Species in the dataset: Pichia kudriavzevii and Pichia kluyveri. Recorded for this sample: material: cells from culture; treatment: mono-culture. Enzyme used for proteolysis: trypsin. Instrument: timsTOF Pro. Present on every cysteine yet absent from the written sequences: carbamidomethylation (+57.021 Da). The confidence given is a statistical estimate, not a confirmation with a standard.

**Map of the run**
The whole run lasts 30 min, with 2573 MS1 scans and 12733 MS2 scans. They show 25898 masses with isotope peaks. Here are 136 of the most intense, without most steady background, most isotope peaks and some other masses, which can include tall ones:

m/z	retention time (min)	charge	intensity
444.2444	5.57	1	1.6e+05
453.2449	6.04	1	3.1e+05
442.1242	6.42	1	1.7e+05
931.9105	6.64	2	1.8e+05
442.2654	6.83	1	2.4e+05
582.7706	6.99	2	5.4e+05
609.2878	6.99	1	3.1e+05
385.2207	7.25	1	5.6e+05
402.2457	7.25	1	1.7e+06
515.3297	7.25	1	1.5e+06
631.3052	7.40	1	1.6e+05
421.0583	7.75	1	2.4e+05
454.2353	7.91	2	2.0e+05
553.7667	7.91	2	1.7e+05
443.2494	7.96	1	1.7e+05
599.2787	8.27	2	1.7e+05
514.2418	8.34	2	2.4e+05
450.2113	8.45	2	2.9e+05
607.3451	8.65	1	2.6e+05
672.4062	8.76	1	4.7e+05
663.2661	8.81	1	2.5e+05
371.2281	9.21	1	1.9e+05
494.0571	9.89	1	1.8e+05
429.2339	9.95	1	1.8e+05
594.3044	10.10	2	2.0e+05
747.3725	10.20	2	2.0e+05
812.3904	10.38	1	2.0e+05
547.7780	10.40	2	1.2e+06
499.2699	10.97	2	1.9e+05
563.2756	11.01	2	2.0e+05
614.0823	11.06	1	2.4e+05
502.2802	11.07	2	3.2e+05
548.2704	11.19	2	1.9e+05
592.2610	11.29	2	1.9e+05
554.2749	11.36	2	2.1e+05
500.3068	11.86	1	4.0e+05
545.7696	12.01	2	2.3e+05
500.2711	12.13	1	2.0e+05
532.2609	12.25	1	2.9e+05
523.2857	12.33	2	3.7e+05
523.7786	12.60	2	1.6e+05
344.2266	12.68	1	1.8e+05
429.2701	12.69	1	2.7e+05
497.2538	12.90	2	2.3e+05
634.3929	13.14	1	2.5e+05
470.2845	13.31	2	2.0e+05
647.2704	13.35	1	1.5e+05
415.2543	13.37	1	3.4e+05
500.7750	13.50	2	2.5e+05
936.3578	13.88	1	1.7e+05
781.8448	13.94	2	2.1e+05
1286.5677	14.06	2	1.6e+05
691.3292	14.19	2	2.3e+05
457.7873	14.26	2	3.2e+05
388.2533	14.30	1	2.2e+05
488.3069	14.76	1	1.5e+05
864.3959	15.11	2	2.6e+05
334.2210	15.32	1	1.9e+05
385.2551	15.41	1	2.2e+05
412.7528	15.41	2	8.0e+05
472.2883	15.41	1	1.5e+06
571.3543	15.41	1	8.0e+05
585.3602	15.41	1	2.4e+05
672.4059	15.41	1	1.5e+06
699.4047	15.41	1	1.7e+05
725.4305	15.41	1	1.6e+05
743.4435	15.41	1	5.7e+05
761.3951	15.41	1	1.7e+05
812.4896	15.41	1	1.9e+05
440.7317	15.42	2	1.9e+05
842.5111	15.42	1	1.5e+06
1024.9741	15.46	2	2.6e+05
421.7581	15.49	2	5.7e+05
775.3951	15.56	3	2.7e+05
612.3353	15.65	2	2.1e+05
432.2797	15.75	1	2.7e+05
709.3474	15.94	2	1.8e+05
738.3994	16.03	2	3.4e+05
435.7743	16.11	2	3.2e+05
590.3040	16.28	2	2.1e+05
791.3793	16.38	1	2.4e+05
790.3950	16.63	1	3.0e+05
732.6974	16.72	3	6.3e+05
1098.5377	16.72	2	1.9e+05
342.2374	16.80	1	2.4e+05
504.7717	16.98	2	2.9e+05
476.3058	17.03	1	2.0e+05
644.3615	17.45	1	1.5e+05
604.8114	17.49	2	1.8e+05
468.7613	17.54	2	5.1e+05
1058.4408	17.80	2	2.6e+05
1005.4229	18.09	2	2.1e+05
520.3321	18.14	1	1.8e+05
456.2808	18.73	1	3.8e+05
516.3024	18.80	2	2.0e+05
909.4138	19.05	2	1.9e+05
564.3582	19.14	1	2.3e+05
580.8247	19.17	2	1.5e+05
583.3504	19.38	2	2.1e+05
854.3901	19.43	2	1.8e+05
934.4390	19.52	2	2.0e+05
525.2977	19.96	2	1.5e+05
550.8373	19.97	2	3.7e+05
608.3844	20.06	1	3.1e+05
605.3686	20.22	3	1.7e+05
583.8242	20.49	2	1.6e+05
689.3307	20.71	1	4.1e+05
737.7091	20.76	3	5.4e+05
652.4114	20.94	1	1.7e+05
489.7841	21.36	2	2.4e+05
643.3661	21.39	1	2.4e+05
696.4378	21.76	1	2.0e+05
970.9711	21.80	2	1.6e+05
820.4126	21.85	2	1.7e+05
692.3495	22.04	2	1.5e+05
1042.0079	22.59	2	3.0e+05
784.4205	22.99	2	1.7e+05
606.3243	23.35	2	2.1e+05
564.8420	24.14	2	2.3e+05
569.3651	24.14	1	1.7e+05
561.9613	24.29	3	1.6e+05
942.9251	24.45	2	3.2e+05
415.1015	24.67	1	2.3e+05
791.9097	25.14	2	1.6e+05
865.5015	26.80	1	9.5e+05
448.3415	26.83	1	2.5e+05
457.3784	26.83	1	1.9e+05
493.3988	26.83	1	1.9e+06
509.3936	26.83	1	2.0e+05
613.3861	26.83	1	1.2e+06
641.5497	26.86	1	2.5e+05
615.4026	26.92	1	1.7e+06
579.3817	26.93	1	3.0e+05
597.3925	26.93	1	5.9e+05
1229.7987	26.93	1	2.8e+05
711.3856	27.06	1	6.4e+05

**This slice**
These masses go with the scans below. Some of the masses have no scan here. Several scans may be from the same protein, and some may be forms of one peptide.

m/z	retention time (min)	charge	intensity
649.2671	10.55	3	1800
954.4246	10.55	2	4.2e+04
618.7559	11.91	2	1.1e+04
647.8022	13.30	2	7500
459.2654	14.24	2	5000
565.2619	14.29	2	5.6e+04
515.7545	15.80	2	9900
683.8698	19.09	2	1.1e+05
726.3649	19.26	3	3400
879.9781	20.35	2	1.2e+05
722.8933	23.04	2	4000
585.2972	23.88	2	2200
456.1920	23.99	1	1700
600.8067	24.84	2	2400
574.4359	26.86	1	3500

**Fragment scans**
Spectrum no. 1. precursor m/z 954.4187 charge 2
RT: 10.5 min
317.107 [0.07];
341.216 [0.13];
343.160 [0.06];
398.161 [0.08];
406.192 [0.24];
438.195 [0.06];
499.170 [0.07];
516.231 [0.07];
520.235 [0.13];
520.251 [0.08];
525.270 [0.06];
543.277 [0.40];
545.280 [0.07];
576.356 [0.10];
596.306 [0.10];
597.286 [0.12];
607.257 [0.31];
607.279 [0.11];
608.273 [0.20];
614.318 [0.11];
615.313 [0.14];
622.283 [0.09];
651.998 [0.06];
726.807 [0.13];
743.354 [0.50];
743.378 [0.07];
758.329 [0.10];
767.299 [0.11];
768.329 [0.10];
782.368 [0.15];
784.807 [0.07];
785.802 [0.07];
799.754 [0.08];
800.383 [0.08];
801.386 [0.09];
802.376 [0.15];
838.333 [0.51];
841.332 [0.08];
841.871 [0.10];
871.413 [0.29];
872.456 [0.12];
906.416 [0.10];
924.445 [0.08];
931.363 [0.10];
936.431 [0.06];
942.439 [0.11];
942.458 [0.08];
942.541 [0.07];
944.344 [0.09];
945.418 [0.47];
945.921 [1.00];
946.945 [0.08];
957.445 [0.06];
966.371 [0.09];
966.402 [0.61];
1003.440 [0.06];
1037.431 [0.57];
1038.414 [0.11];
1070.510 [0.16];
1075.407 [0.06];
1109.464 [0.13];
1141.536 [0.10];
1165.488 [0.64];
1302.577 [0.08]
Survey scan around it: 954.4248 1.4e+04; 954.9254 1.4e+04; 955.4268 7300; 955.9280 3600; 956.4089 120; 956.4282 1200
Best candidate: IINDSAEGAAQACSGGSDGK [confident, 99%]
Ion assignments:
* 317.11 = NDS internal
* 341.22 = b3
* 343.16 = IND internal
* 406.19 = y4
* 520.24 = y6
* 525.27 = b5-H2O
* 543.28 = b5
* 596.31 = b6-H2O
* 597.29 = b6-NH3
* 607.28 = y7
* 614.32 = b6
* 726.81 = y16^2+
* 743.35 = b7
* 767.30 = y8
* 782.37 = b8-H2O
* 800.38 = b8
* 838.33 = y9
* 841.33 = y18^2+
* 871.41 = b9
* 924.45 = b10-H2O
* 942.46 = b10
* 945.42 = p-H2O^2+
* 945.92 = p-NH3^2+
* 966.40 = y10
* 1037.43 = y11
* 1070.51 = b11
* 1141.54 = b12
* 1165.49 = y13

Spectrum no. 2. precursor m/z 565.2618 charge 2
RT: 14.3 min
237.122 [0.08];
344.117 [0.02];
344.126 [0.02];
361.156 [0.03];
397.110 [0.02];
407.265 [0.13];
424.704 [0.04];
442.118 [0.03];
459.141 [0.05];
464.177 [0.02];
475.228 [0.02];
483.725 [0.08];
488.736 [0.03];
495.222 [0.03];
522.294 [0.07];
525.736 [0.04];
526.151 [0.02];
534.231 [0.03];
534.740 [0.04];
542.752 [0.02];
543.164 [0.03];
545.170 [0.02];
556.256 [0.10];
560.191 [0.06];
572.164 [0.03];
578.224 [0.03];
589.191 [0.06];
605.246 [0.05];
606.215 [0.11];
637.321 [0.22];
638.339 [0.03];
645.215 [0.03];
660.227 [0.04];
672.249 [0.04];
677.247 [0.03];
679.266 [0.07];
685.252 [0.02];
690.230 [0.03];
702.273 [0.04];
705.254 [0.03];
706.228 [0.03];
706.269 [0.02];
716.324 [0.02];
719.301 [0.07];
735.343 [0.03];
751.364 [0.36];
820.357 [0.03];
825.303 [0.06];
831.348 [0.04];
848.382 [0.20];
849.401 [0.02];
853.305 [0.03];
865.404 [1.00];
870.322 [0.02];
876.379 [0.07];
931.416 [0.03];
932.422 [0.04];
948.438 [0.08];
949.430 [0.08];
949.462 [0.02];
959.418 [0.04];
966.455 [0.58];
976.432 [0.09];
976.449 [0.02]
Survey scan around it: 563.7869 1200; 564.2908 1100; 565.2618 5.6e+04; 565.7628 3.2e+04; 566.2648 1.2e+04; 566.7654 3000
Best candidate: YTNNDDFIK [confident, 99%]
Ion assignments:
* 237.12 = a2
* 361.16 = b3-H2O
* 407.27 = y3
* 483.73 = y8^2+
* 522.29 = y4
* 556.26 = p-H2O^2+
* 637.32 = y5
* 705.25 = b6-H2O
* 706.23 = b6-NH3
* 751.36 = y6
* 848.38 = y7-NH3
* 853.31 = b7-NH3
* 865.40 = y7
* 870.32 = b7
* 948.44 = y8-H2O
* 949.43 = y8-NH3
* 966.46 = y8

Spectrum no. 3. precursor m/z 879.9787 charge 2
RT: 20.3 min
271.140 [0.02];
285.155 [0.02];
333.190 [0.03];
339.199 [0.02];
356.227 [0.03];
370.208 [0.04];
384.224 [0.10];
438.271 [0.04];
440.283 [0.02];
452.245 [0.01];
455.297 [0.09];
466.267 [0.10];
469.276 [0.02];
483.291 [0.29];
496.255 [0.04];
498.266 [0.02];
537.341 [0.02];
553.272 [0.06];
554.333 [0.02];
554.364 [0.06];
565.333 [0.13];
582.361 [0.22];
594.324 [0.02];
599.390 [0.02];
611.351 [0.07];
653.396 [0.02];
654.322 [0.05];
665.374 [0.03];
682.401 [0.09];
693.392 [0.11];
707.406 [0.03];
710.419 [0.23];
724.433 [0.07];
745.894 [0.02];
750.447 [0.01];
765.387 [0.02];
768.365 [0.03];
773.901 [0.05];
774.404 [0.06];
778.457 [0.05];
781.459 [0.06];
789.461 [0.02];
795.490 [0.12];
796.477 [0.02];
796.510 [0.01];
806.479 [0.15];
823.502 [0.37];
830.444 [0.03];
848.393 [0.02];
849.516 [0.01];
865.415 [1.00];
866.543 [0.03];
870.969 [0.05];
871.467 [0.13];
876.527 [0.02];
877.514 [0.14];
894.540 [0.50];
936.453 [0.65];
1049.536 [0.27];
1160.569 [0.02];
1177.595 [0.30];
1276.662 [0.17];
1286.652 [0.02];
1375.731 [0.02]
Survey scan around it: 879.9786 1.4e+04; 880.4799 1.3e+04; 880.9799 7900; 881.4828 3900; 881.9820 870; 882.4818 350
Best candidate: VLGNVVQLAPNTGYASR [confident, 99%]
Ion assignments:
* 271.14 = GNV internal
* 285.16 = LGN internal
* 333.19 = y3
* 356.23 = a4
* 370.21 = GNVV internal
* 384.22 = b4
* 440.28 = VVQL internal
* 455.30 = a5
* 466.27 = b5-NH3
* 483.29 = b5
* 496.26 = y4
* 553.27 = y5
* 554.36 = a6
* 565.33 = b6-NH3
* 582.36 = b6
* 654.32 = y6
* 693.39 = b7-NH3
* 710.42 = b7
* 765.39 = y15-NH3^2+
* 768.37 = y7
* 773.90 = y15^2+
* 774.40 = y15^2+ iso1
* 806.48 = b8-NH3
* 823.50 = b8
* 830.44 = y16^2+
* 848.39 = y8-NH3
* 865.42 = y8
* 866.54 = a9
* 870.97 = p-H2O^2+
* 871.47 = p-NH3^2+
* 876.53 = b9-H2O
* 877.51 = b9-NH3
* 894.54 = b9
* 936.45 = y9
* 1049.54 = y10
* 1160.57 = y11-NH3
* 1177.60 = y11
* 1276.66 = y12
* 1375.73 = y13

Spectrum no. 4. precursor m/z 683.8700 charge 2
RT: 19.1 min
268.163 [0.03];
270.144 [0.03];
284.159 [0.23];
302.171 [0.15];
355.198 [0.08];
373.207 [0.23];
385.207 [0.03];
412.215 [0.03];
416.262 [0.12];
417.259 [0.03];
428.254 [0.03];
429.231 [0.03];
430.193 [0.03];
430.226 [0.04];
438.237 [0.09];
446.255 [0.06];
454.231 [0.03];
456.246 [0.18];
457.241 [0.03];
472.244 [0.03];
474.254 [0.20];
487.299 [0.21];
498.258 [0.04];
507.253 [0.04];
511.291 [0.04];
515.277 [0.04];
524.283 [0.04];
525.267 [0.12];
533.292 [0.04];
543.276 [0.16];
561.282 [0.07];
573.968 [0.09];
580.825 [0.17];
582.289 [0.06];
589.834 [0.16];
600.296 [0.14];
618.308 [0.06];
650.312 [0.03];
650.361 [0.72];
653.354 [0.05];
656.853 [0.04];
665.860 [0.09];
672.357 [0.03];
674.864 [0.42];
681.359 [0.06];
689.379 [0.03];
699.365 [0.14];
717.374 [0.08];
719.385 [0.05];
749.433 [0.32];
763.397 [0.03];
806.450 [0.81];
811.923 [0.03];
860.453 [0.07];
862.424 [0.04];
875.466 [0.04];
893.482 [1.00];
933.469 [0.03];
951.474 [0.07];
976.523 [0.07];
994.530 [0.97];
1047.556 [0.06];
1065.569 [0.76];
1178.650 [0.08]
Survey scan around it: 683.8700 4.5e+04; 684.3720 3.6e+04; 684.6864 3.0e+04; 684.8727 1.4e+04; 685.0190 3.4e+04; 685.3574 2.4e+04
Best candidate: STIATSGVYALAGR [confident, 99%]
Ion assignments:
* 284.16 = b3-H2O
* 302.17 = b3
* 355.20 = b4-H2O
* 373.21 = b4
* 416.26 = y4
* 438.24 = y9-H2O^2+
* 456.25 = b5-H2O
* 474.25 = b5
* 487.30 = y5
* 524.28 = y11-H2O^2+
* 533.29 = y11^2+
* 543.28 = b6-H2O
* 561.28 = b6
* 580.83 = y12-H2O^2+
* 589.83 = y12^2+
* 600.30 = b7-H2O
* 618.31 = b7
* 650.36 = y6
* 674.86 = p-H2O^2+
* 689.38 = a8
* 699.37 = b8-H2O
* 717.37 = b8
* 749.43 = y7
* 806.45 = y8
* 862.42 = b9-H2O
* 875.47 = y9-H2O
* 893.48 = y9
* 933.47 = b10-H2O
* 951.47 = b10
* 976.52 = y10-H2O
* 994.53 = y10
* 1047.56 = y11-H2O
* 1065.57 = y11
* 1178.65 = y12

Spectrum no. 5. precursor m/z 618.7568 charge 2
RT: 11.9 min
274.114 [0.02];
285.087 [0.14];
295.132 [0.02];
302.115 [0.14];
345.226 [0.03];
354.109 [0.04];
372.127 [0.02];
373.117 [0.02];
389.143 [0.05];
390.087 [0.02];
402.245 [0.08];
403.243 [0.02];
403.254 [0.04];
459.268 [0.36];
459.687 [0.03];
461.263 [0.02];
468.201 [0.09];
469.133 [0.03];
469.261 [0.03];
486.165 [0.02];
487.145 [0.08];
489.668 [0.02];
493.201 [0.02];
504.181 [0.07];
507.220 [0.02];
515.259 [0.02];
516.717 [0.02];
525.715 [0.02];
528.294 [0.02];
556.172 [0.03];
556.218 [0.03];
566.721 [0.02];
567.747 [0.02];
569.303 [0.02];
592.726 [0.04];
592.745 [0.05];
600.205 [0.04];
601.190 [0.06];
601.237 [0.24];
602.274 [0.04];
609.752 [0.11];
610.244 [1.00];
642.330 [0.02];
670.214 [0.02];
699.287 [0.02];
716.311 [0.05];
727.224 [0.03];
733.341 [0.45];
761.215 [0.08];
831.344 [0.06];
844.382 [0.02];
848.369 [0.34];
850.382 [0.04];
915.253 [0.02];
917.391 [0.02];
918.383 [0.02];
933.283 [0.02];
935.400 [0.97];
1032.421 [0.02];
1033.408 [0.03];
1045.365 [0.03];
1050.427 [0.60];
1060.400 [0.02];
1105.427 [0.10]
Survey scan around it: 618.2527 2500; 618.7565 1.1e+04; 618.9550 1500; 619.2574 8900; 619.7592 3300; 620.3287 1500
Best candidate: WDSDNCGGGLR [confident, 99%]
Ion assignments:
* 274.11 = a2
* 302.12 = b2
* 345.23 = y3
* 389.14 = b3
* 402.25 = y4
* 459.27 = y5
* 459.69 = y9-NH3^2+
* 468.20 = y9^2+
* 486.17 = b4-H2O
* 516.72 = y10-H2O^2+
* 525.72 = y10^2+
* 600.21 = b5-H2O
* 601.19 = b5-NH3
* 602.27 = y6-NH3
* 609.75 = p-H2O^2+
* 610.24 = p-NH3^2+
* 716.31 = y7-NH3
* 733.34 = y7
* 761.22 = b6-NH3
* 831.34 = y8-NH3
* 848.37 = y8
* 917.39 = y9-H2O
* 918.38 = y9-NH3
* 935.40 = y9
* 1032.42 = y10-H2O
* 1033.41 = y10-NH3
* 1045.37 = b10-NH3
* 1050.43 = y10

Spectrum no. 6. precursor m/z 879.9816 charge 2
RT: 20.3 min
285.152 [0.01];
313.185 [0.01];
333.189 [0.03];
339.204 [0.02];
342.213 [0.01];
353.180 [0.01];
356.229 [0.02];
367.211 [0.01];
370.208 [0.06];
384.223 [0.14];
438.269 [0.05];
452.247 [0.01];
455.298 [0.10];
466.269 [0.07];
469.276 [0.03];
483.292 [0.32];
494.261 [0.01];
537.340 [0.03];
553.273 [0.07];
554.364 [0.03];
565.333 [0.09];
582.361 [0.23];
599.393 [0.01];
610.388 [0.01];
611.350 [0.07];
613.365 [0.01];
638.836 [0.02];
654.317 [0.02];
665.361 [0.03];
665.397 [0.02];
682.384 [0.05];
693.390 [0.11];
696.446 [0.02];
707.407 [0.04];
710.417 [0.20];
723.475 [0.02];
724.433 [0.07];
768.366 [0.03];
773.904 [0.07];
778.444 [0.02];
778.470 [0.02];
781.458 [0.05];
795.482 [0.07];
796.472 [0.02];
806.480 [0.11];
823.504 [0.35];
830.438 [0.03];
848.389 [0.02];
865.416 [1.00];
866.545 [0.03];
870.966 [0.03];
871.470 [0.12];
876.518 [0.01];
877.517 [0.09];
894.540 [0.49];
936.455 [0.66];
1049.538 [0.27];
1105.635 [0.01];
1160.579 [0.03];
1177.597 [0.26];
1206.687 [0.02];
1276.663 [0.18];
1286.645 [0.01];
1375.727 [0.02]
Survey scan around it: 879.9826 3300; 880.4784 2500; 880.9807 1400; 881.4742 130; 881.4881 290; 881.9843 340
Same precursor as scan 3 and at about the same time. Recurring here: that scan's y8, y9, y10, y11, y12, y13, y15^2+ and y16^2+.
Best candidate: VLGNVVQLAPNTGYASR [confident, 99%]
Ion assignments:
* 313.19 = NVV internal
* 333.19 = y3
* 356.23 = a4
* 370.21 = GNVV internal
* 384.22 = b4
* 455.30 = a5
* 466.27 = b5-NH3
* 483.29 = b5
* 553.27 = y5
* 554.36 = a6
* 565.33 = b6-NH3
* 582.36 = b6
* 638.84 = y12^2+
* 654.32 = y6
* 693.39 = b7-NH3
* 710.42 = b7
* 768.37 = y7
* 773.90 = y15^2+
* 806.48 = b8-NH3
* 823.50 = b8
* 830.44 = y16^2+
* 848.39 = y8-NH3
* 865.42 = y8
* 866.55 = a9
* 870.97 = p-H2O^2+
* 871.47 = p-NH3^2+
* 877.52 = b9-NH3
* 894.54 = b9
* 936.46 = y9
* 1049.54 = y10
* 1105.64 = b11
* 1160.58 = y11-NH3
* 1177.60 = y11
* 1206.69 = b12
* 1276.66 = y12
* 1375.73 = y13

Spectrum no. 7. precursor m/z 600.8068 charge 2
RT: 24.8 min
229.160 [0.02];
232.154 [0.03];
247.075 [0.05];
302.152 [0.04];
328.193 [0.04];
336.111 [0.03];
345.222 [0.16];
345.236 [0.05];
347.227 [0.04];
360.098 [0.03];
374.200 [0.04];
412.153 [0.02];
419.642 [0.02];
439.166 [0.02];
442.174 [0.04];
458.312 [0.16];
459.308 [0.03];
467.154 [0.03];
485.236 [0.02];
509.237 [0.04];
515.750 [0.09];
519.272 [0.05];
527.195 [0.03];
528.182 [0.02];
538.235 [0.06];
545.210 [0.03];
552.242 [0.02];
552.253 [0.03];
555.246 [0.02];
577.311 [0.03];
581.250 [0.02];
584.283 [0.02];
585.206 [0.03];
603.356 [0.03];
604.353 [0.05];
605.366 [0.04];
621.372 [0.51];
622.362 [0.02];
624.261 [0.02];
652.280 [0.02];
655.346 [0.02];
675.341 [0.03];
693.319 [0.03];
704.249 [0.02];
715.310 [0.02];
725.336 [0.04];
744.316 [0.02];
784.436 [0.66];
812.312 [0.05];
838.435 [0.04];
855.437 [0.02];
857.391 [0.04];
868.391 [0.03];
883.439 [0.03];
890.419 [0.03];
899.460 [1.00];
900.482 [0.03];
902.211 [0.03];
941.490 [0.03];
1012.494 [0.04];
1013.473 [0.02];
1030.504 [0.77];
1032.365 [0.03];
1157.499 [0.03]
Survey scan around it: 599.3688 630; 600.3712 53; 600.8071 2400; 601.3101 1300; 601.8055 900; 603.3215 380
Best candidate: GIMDYYLGIR [confident, 99%]
Ion assignments:
* 247.08 = MD internal
* 302.15 = b3
* 328.19 = y3-NH3
* 345.22 = y3
* 458.31 = y4
* 515.75 = y8^2+
* 555.25 = DYYL internal
* 604.35 = y5-NH3
* 621.37 = y5
* 784.44 = y6
* 899.46 = y7
* 1012.49 = y8-H2O
* 1013.47 = y8-NH3
* 1030.50 = y8

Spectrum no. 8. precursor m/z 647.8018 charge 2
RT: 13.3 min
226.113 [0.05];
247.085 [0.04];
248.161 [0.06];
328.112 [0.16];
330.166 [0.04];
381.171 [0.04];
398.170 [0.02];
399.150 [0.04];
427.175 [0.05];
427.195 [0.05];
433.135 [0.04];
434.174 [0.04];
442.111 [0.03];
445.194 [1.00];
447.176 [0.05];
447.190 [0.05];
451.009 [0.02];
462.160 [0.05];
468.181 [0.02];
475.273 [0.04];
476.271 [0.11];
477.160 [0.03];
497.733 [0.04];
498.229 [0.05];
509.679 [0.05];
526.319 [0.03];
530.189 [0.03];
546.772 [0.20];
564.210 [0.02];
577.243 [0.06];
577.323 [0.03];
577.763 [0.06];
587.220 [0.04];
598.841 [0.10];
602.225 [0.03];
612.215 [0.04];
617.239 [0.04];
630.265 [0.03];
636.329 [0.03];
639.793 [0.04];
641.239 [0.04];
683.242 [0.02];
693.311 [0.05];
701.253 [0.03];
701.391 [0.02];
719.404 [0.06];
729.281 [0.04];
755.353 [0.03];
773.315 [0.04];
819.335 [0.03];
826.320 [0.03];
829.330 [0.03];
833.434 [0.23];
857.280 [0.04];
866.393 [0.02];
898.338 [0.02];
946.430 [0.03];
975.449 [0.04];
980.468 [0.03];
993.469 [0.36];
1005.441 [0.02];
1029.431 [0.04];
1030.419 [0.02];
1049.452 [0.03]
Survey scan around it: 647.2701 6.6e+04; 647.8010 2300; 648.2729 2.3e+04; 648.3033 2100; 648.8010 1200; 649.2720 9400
Best candidate: DSVCNAATDITK [confident, 99%]
Ion assignments:
* 248.16 = y2
* 330.17 = TDI internal
* 434.17 = a4
* 462.16 = b4
* 476.27 = y4
* 546.77 = y10^2+
* 577.32 = y5
* 701.25 = b7-NH3
* 701.39 = y7-H2O
* 719.40 = y7
* 819.34 = b8
* 833.43 = y8
* 975.45 = y9-H2O
* 993.47 = y9
* 1029.43 = b10-H2O
* 1030.42 = b10-NH3

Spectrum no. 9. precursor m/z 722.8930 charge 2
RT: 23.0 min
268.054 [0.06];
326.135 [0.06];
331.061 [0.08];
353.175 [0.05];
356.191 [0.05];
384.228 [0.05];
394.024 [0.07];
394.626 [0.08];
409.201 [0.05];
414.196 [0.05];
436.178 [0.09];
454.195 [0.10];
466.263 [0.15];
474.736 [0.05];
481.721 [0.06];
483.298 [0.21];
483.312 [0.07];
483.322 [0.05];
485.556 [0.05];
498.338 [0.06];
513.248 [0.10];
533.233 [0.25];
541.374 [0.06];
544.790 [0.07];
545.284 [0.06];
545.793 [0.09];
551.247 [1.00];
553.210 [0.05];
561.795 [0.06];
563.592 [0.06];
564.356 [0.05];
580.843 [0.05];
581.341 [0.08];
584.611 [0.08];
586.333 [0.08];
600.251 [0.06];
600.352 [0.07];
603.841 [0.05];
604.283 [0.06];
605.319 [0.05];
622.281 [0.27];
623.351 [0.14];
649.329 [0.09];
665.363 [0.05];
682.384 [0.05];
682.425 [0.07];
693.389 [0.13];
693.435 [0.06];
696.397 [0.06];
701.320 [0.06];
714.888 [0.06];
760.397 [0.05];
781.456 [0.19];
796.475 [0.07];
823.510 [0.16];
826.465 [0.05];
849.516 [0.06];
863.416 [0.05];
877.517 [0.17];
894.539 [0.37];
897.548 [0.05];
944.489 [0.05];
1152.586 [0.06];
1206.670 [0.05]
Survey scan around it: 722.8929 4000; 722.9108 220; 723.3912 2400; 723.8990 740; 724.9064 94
Relative to scan 3, the neutral mass is about 314.17 Da lighter. Recurring here: that scan's b4, b5, b8 and b9. Moved by the same mass: scan 3's y7 to 454.20 (y4 here), y8 to 551.25 (y5 here), y9 to 622.28 (y6 here), y11 to 863.42 (y8 here).
Best candidate: VLGNVVQLAPNTGY [confident, 99%]
Ion assignments:
* 384.23 = b4
* 436.18 = y4-H2O
* 454.20 = y4
* 466.26 = b5-NH3
* 483.30 = b5
* 533.23 = y5-H2O
* 551.25 = y5
* 564.36 = b6-H2O
* 604.28 = y6-H2O
* 622.28 = y6
* 693.39 = b7-NH3
* 823.51 = b8
* 863.42 = y8
* 877.52 = b9-NH3
* 894.54 = b9
* 944.49 = y9-H2O
* 1206.67 = b12

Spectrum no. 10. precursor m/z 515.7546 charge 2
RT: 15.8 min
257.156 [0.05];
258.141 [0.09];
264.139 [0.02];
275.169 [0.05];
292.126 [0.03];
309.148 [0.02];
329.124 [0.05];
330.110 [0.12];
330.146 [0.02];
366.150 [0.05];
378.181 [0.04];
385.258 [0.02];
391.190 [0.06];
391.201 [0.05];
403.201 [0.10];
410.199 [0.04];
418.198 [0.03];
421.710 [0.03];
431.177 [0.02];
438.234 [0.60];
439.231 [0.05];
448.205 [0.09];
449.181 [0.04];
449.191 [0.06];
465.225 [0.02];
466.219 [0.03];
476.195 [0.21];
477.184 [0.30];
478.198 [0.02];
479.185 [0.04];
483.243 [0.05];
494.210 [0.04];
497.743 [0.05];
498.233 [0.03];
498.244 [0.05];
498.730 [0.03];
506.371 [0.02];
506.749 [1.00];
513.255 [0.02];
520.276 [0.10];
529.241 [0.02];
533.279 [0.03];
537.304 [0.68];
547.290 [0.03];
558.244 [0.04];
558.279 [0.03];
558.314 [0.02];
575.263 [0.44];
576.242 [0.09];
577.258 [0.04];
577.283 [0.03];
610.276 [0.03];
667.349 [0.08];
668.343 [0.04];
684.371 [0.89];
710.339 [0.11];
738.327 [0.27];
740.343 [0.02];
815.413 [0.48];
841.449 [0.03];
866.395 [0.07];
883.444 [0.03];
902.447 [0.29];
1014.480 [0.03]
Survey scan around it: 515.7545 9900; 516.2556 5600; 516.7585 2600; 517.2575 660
Best candidate: QSMFVYQK [confident, 99%]
Ion assignments:
* 258.14 = y2-NH3
* 275.17 = y2
* 329.12 = b3-H2O
* 330.11 = b3-NH3
* 366.15 = SMF internal
* 391.20 = VYQ internal
* 438.23 = y3
* 476.20 = b4-H2O
* 477.18 = b4-NH3
* 494.21 = b4
* 506.75 = p-H2O^2+
* 520.28 = y4-NH3
* 537.30 = y4
* 575.26 = b5-H2O
* 576.24 = b5-NH3
* 667.35 = y5-NH3
* 684.37 = y5
* 738.33 = b6-H2O
* 815.41 = y6
* 866.40 = b7-H2O
* 902.45 = y7

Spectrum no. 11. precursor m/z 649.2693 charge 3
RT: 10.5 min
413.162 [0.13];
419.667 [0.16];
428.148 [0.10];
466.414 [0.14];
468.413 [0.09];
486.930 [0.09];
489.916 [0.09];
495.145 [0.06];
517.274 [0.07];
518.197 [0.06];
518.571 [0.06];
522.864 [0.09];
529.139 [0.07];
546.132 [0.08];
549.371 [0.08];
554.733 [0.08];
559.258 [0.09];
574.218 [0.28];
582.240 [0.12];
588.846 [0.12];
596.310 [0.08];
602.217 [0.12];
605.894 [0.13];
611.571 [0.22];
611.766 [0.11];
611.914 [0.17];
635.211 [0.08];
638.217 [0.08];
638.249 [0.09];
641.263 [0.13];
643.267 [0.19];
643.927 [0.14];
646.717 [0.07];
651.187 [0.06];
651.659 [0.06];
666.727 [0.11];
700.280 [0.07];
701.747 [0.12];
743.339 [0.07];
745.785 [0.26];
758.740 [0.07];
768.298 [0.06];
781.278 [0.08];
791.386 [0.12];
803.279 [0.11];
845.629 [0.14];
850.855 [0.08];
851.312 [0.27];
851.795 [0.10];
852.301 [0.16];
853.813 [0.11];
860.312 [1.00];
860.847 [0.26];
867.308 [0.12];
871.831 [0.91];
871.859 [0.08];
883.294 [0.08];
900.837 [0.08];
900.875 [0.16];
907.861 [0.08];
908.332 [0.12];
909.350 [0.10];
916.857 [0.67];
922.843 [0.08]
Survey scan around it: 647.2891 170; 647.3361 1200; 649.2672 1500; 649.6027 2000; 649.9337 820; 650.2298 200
Best candidate: no confident match

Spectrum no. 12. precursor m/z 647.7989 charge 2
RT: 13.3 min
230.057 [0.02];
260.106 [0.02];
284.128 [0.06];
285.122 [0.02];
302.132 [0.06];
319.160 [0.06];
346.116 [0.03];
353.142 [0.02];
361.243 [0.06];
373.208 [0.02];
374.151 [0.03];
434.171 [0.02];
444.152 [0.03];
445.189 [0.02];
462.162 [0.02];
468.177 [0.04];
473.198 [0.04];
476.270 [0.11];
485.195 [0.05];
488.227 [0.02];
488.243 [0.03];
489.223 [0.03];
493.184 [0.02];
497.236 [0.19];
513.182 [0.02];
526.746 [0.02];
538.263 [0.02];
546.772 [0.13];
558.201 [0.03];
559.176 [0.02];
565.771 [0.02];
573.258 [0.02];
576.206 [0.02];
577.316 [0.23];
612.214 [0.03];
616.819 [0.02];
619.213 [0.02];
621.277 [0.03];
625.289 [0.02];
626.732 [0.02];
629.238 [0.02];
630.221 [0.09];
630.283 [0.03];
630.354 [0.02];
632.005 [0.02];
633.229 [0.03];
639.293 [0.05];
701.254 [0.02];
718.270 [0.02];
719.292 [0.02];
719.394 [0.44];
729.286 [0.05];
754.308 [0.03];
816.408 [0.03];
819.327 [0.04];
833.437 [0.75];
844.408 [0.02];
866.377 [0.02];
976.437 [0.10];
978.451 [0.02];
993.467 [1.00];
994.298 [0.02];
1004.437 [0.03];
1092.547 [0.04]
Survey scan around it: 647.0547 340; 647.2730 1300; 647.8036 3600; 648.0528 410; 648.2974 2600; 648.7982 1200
The same precursor as scan 8 and at about the same time. The peaks in common include scan 8's b4, b8, y4, y5, y7, y8, y9 and y10^2+.
Best candidate: DSVCNAATDITK [confident, 99%]
Ion assignments:
* 260.11 = VC internal
* 284.13 = b3-H2O
* 302.13 = b3
* 346.12 = CNA internal
* 361.24 = y3
* 434.17 = a4
* 444.15 = b4-H2O
* 462.16 = b4
* 476.27 = y4
* 488.23 = y9-H2O^2+
* 497.24 = y9^2+
* 538.26 = y10-NH3^2+
* 546.77 = y10^2+
* 558.20 = b5-H2O
* 559.18 = b5-NH3
* 576.21 = b5
* 577.32 = y5
* 629.24 = b6-H2O
* 630.22 = b6-NH3
* 630.35 = y6-H2O
* 639.29 = p-NH3^2+
* 701.25 = b7-NH3
* 718.27 = b7
* 719.39 = y7
* 816.41 = y8-NH3
* 819.33 = b8
* 833.44 = y8
* 976.44 = y9-NH3
* 993.47 = y9
* 1092.55 = y10

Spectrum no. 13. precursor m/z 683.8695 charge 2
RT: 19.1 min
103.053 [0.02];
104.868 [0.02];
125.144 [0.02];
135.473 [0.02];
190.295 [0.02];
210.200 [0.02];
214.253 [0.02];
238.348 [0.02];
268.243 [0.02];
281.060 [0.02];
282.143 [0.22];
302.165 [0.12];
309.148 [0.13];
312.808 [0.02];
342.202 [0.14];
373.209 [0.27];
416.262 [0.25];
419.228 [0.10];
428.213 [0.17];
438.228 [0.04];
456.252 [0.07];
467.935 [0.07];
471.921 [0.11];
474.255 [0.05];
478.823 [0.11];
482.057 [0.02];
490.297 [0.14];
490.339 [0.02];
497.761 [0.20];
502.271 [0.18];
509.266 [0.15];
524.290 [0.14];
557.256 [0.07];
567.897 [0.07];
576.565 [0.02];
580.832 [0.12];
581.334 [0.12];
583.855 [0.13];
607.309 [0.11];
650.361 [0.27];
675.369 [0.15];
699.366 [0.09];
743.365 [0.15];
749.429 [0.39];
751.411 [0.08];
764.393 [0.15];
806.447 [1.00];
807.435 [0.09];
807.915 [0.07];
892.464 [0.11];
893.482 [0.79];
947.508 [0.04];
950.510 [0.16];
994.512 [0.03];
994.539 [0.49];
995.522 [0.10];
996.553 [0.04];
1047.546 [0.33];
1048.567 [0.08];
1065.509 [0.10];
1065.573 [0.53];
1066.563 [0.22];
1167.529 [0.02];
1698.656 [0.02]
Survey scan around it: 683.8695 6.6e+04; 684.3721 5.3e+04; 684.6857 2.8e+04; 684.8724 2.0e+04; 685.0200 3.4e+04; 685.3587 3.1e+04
The same precursor as scan 4 and at about the same time. Recurring here: scan 4's b5, y4, y6, y7, y8, y9, y10 and y11.
Best candidate: STIATSGVYALAGR [confident, 99%]
Ion assignments:
* 302.17 = b3
* 373.21 = b4
* 416.26 = y4
* 419.23 = YALA internal
* 456.25 = b5-H2O
* 474.26 = b5
* 497.76 = y10^2+
* 524.29 = y11-H2O^2+
* 580.83 = y12-H2O^2+
* 581.33 = y12-H2O^2+ iso1
* 650.36 = y6
* 675.37 = p-NH3^2+
* 699.37 = b8-H2O
* 749.43 = y7
* 806.45 = y8
* 893.48 = y9
* 994.54 = y10
* 1047.55 = y11-H2O
* 1065.57 = y11

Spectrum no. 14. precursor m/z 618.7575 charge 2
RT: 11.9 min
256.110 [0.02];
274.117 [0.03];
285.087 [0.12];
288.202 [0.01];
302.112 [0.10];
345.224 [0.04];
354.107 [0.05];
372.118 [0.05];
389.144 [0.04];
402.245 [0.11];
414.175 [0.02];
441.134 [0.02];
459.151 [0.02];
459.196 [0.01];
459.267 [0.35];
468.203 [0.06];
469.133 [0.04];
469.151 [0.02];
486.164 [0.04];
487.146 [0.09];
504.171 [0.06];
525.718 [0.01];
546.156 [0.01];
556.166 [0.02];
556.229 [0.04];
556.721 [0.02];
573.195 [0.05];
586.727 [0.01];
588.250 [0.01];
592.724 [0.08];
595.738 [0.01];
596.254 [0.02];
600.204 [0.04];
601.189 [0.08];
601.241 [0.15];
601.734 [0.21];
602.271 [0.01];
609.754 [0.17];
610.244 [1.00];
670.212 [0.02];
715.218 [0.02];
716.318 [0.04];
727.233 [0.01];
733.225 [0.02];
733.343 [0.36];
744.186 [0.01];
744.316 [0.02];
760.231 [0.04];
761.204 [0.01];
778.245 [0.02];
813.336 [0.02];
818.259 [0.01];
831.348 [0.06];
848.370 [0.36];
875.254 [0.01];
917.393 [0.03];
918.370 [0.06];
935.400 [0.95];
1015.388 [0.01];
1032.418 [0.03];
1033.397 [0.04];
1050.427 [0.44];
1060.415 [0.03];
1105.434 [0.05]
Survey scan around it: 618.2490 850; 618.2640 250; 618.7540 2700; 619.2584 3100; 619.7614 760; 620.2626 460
Same precursor as scan 5 and at about the same time. Shared peaks include scan 5's y4, y5, y7, y8, y9, y9^2+, y10 and y10^2+.
Best candidate: WDSDNCGGGLR [confident, 99%]
Ion assignments:
* 274.12 = a2
* 288.20 = y2
* 302.11 = b2
* 345.22 = y3
* 389.14 = b3
* 402.25 = y4
* 459.20 = y9-H2O^2+
* 459.27 = y5
* 468.20 = y9^2+
* 486.16 = b4-H2O
* 504.17 = b4
* 525.72 = y10^2+
* 600.20 = b5-H2O
* 601.19 = b5-NH3
* 602.27 = y6-NH3
* 609.75 = p-H2O^2+
* 610.24 = p-NH3^2+
* 716.32 = y7-NH3
* 733.34 = y7
* 760.23 = b6-H2O
* 778.25 = b6
* 831.35 = y8-NH3
* 848.37 = y8
* 875.25 = b8-NH3
* 917.39 = y9-H2O
* 918.37 = y9-NH3
* 935.40 = y9
* 1032.42 = y10-H2O
* 1033.40 = y10-NH3
* 1050.43 = y10

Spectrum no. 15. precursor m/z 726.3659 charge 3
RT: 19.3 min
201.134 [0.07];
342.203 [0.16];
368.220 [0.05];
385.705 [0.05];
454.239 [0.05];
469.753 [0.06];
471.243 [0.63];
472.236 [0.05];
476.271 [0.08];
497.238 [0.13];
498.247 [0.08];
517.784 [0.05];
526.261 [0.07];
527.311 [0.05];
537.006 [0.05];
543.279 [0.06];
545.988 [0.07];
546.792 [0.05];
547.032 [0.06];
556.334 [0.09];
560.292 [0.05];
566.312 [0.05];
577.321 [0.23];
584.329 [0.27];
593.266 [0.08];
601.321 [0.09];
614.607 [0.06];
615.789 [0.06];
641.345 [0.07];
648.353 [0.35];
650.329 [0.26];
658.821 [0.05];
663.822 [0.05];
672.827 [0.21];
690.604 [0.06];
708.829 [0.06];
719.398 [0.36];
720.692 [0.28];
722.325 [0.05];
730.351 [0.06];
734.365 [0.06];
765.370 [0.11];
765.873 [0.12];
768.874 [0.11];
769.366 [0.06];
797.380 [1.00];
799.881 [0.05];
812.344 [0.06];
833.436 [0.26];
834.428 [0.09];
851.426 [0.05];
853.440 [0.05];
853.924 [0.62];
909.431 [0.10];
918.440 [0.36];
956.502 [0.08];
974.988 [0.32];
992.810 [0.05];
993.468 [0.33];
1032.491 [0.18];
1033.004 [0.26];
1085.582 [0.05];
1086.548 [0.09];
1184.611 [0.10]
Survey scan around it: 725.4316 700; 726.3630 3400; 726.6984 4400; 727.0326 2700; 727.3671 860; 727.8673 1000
Compared with scan 8, this peptide measures about 882.49 Da heavier. The peaks in common include that scan's y4, y5, y7, y8 and y9.
Best candidate: IDLEIGNKDSVCNAATDITK [confident, 99%]
Ion assignments:
* 342.20 = b3
* 471.24 = b4
* 476.27 = y4
* 497.24 = y9^2+
* 543.28 = b10^2+
* 556.33 = a5
* 560.29 = y5-NH3
* 566.31 = b5-H2O
* 577.32 = y5
* 584.33 = b5
* 641.35 = b6
* 648.35 = y6
* 650.33 = y18^3+
* 663.82 = b12-H2O^2+
* 672.83 = b12^2+
* 719.40 = y7
* 720.69 = p-NH3^3+
* 765.37 = b14^2+
* 765.87 = b14^2+ iso1
* 768.87 = y14^2+
* 797.38 = y15^2+
* 833.44 = y8
* 853.92 = y16^2+
* 909.43 = y17-H2O^2+
* 918.44 = y17^2+
* 974.99 = y18^2+
* 993.47 = y9
* 1032.49 = y19^2+
* 1184.61 = b11

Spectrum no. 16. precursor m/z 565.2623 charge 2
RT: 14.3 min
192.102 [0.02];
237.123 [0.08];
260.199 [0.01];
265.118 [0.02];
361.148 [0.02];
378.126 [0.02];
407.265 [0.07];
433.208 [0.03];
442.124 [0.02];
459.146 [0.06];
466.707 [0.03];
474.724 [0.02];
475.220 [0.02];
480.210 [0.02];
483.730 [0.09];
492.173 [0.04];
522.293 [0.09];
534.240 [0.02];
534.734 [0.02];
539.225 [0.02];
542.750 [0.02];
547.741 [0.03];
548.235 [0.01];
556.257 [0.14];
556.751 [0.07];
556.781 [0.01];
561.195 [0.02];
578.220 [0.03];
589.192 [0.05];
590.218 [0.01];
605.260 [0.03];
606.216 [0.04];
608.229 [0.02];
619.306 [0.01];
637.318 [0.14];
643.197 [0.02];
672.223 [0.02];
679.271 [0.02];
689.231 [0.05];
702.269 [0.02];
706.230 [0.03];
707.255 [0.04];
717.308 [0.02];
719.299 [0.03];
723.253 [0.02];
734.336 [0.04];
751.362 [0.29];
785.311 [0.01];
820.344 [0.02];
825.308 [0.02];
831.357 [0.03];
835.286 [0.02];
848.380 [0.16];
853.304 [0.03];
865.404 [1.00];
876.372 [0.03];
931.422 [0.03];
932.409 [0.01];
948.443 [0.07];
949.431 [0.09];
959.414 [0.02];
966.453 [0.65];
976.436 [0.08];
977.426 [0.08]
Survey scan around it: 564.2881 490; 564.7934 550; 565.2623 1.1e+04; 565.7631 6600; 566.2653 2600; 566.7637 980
The same precursor as scan 2 and at about the same time. The peaks in common include that scan's y3, y4, y5, y6, y7, y8 and y8^2+.
Best candidate: YTNNDDFIK [confident, 99%]
Ion assignments:
* 237.12 = a2
* 260.20 = y2
* 265.12 = b2
* 361.15 = b3-H2O
* 378.13 = DDF internal
* 407.27 = y3
* 433.21 = y7^2+
* 459.15 = NNDD internal
* 474.72 = y8-H2O^2+
* 475.22 = y8-NH3^2+
* 483.73 = y8^2+
* 492.17 = NDDF internal
* 522.29 = y4
* 556.26 = p-H2O^2+
* 556.75 = p-NH3^2+
* 590.22 = b5-H2O
* 608.23 = b5
* 619.31 = y5-H2O
* 637.32 = y5
* 706.23 = b6-NH3
* 723.25 = b6
* 734.34 = y6-NH3
* 751.36 = y6
* 848.38 = y7-NH3
* 853.30 = b7-NH3
* 865.40 = y7
* 948.44 = y8-H2O
* 949.43 = y8-NH3
* 966.45 = y8

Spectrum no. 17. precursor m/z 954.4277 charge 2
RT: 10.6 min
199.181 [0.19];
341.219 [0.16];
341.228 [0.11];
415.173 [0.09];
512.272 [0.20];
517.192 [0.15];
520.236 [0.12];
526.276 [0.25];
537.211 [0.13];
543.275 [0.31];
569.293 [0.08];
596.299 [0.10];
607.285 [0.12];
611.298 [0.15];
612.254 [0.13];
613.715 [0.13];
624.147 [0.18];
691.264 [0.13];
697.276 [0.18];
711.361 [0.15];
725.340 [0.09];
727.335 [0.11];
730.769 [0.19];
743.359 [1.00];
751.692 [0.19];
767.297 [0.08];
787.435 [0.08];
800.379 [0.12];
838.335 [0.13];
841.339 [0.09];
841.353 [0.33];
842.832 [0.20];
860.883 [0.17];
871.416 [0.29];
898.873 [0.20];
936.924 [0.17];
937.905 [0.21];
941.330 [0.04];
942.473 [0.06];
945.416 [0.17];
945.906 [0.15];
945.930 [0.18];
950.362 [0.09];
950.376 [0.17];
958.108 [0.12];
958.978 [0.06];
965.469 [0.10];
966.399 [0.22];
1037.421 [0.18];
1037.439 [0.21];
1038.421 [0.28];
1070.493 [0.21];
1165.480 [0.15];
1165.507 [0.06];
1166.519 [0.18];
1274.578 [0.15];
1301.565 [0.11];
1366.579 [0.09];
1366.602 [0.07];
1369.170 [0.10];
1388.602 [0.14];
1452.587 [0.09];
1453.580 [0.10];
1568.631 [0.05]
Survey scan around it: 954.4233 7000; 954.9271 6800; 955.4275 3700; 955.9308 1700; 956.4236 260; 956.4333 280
Same precursor as scan 1 and at about the same time. Recurring here: that scan's b11, y6, y8, y9, y10, y11, y13 and y18^2+.
Best candidate: IINDSAEGAAQACSGGSDGK [confident, 99%]
Ion assignments:
* 199.18 = a2
* 341.22 = b3
* 520.24 = y6
* 543.28 = b5
* 596.30 = b6-H2O
* 725.34 = b7-H2O
* 743.36 = b7
* 767.30 = y8
* 800.38 = b8
* 838.34 = y9
* 841.34 = y18^2+
* 871.42 = b9
* 945.42 = p-H2O^2+
* 945.91 = p-NH3^2+
* 966.40 = y10
* 1037.44 = y11
* 1070.49 = b11
* 1165.48 = y13
* 1301.57 = b13
* 1388.60 = b14
* 1452.59 = y16
* 1453.58 = y16 iso1

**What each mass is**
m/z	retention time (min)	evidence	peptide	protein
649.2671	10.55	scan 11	not assigned	-
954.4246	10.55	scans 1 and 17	IINDSAEGAAQACSGGSDGK	Mannan endo-1,6-alpha-mannosidase (A0AAV5QZU4)
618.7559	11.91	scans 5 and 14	WDSDNCGGGLR	Mannan endo-1,6-alpha-mannosidase (A0AAV5QZU4)
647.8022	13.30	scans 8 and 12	DSVCNAATDITK	Mannan endo-1,6-alpha-mannosidase (A0AAV5QZU4)
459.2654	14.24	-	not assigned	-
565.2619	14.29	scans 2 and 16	YTNNDDFIK	Mannan endo-1,6-alpha-mannosidase (A0AAV5QZU4)
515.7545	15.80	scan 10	QSMFVYQK	Mannan endo-1,6-alpha-mannosidase (A0AAV5QZU4)
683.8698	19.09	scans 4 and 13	STIATSGVYALAGR	Mannan endo-1,6-alpha-mannosidase (A0AAV5QZU4)
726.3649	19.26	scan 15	IDLEIGNKDSVCNAATDITK	Mannan endo-1,6-alpha-mannosidase (A0AAV5QZU4)
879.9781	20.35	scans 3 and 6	VLGNVVQLAPNTGYASR	Mannan endo-1,6-alpha-mannosidase (A0AAV5QZU4)
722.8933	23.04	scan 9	VLGNVVQLAPNTGY	Mannan endo-1,6-alpha-mannosidase (A0AAV5QZU4)
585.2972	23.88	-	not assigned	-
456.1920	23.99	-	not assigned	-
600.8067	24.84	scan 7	GIMDYYLGIR	Mannan endo-1,6-alpha-mannosidase (A0AAV5QZU4)
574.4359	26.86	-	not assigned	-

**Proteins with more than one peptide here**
- Scans 1, 2, 3, 4, 5, 6, 7, 8, 9, 10, 12, 13, 14, 15, 16 and 17: 10 peptides of Mannan endo-1,6-alpha-mannosidase (DAPK24_008530, A0AAV5QZU4). These scans cover residues 23-52, 161-171, 185-198, 202-210, 221-228, 328-344 and 348-367 of its 458 residues.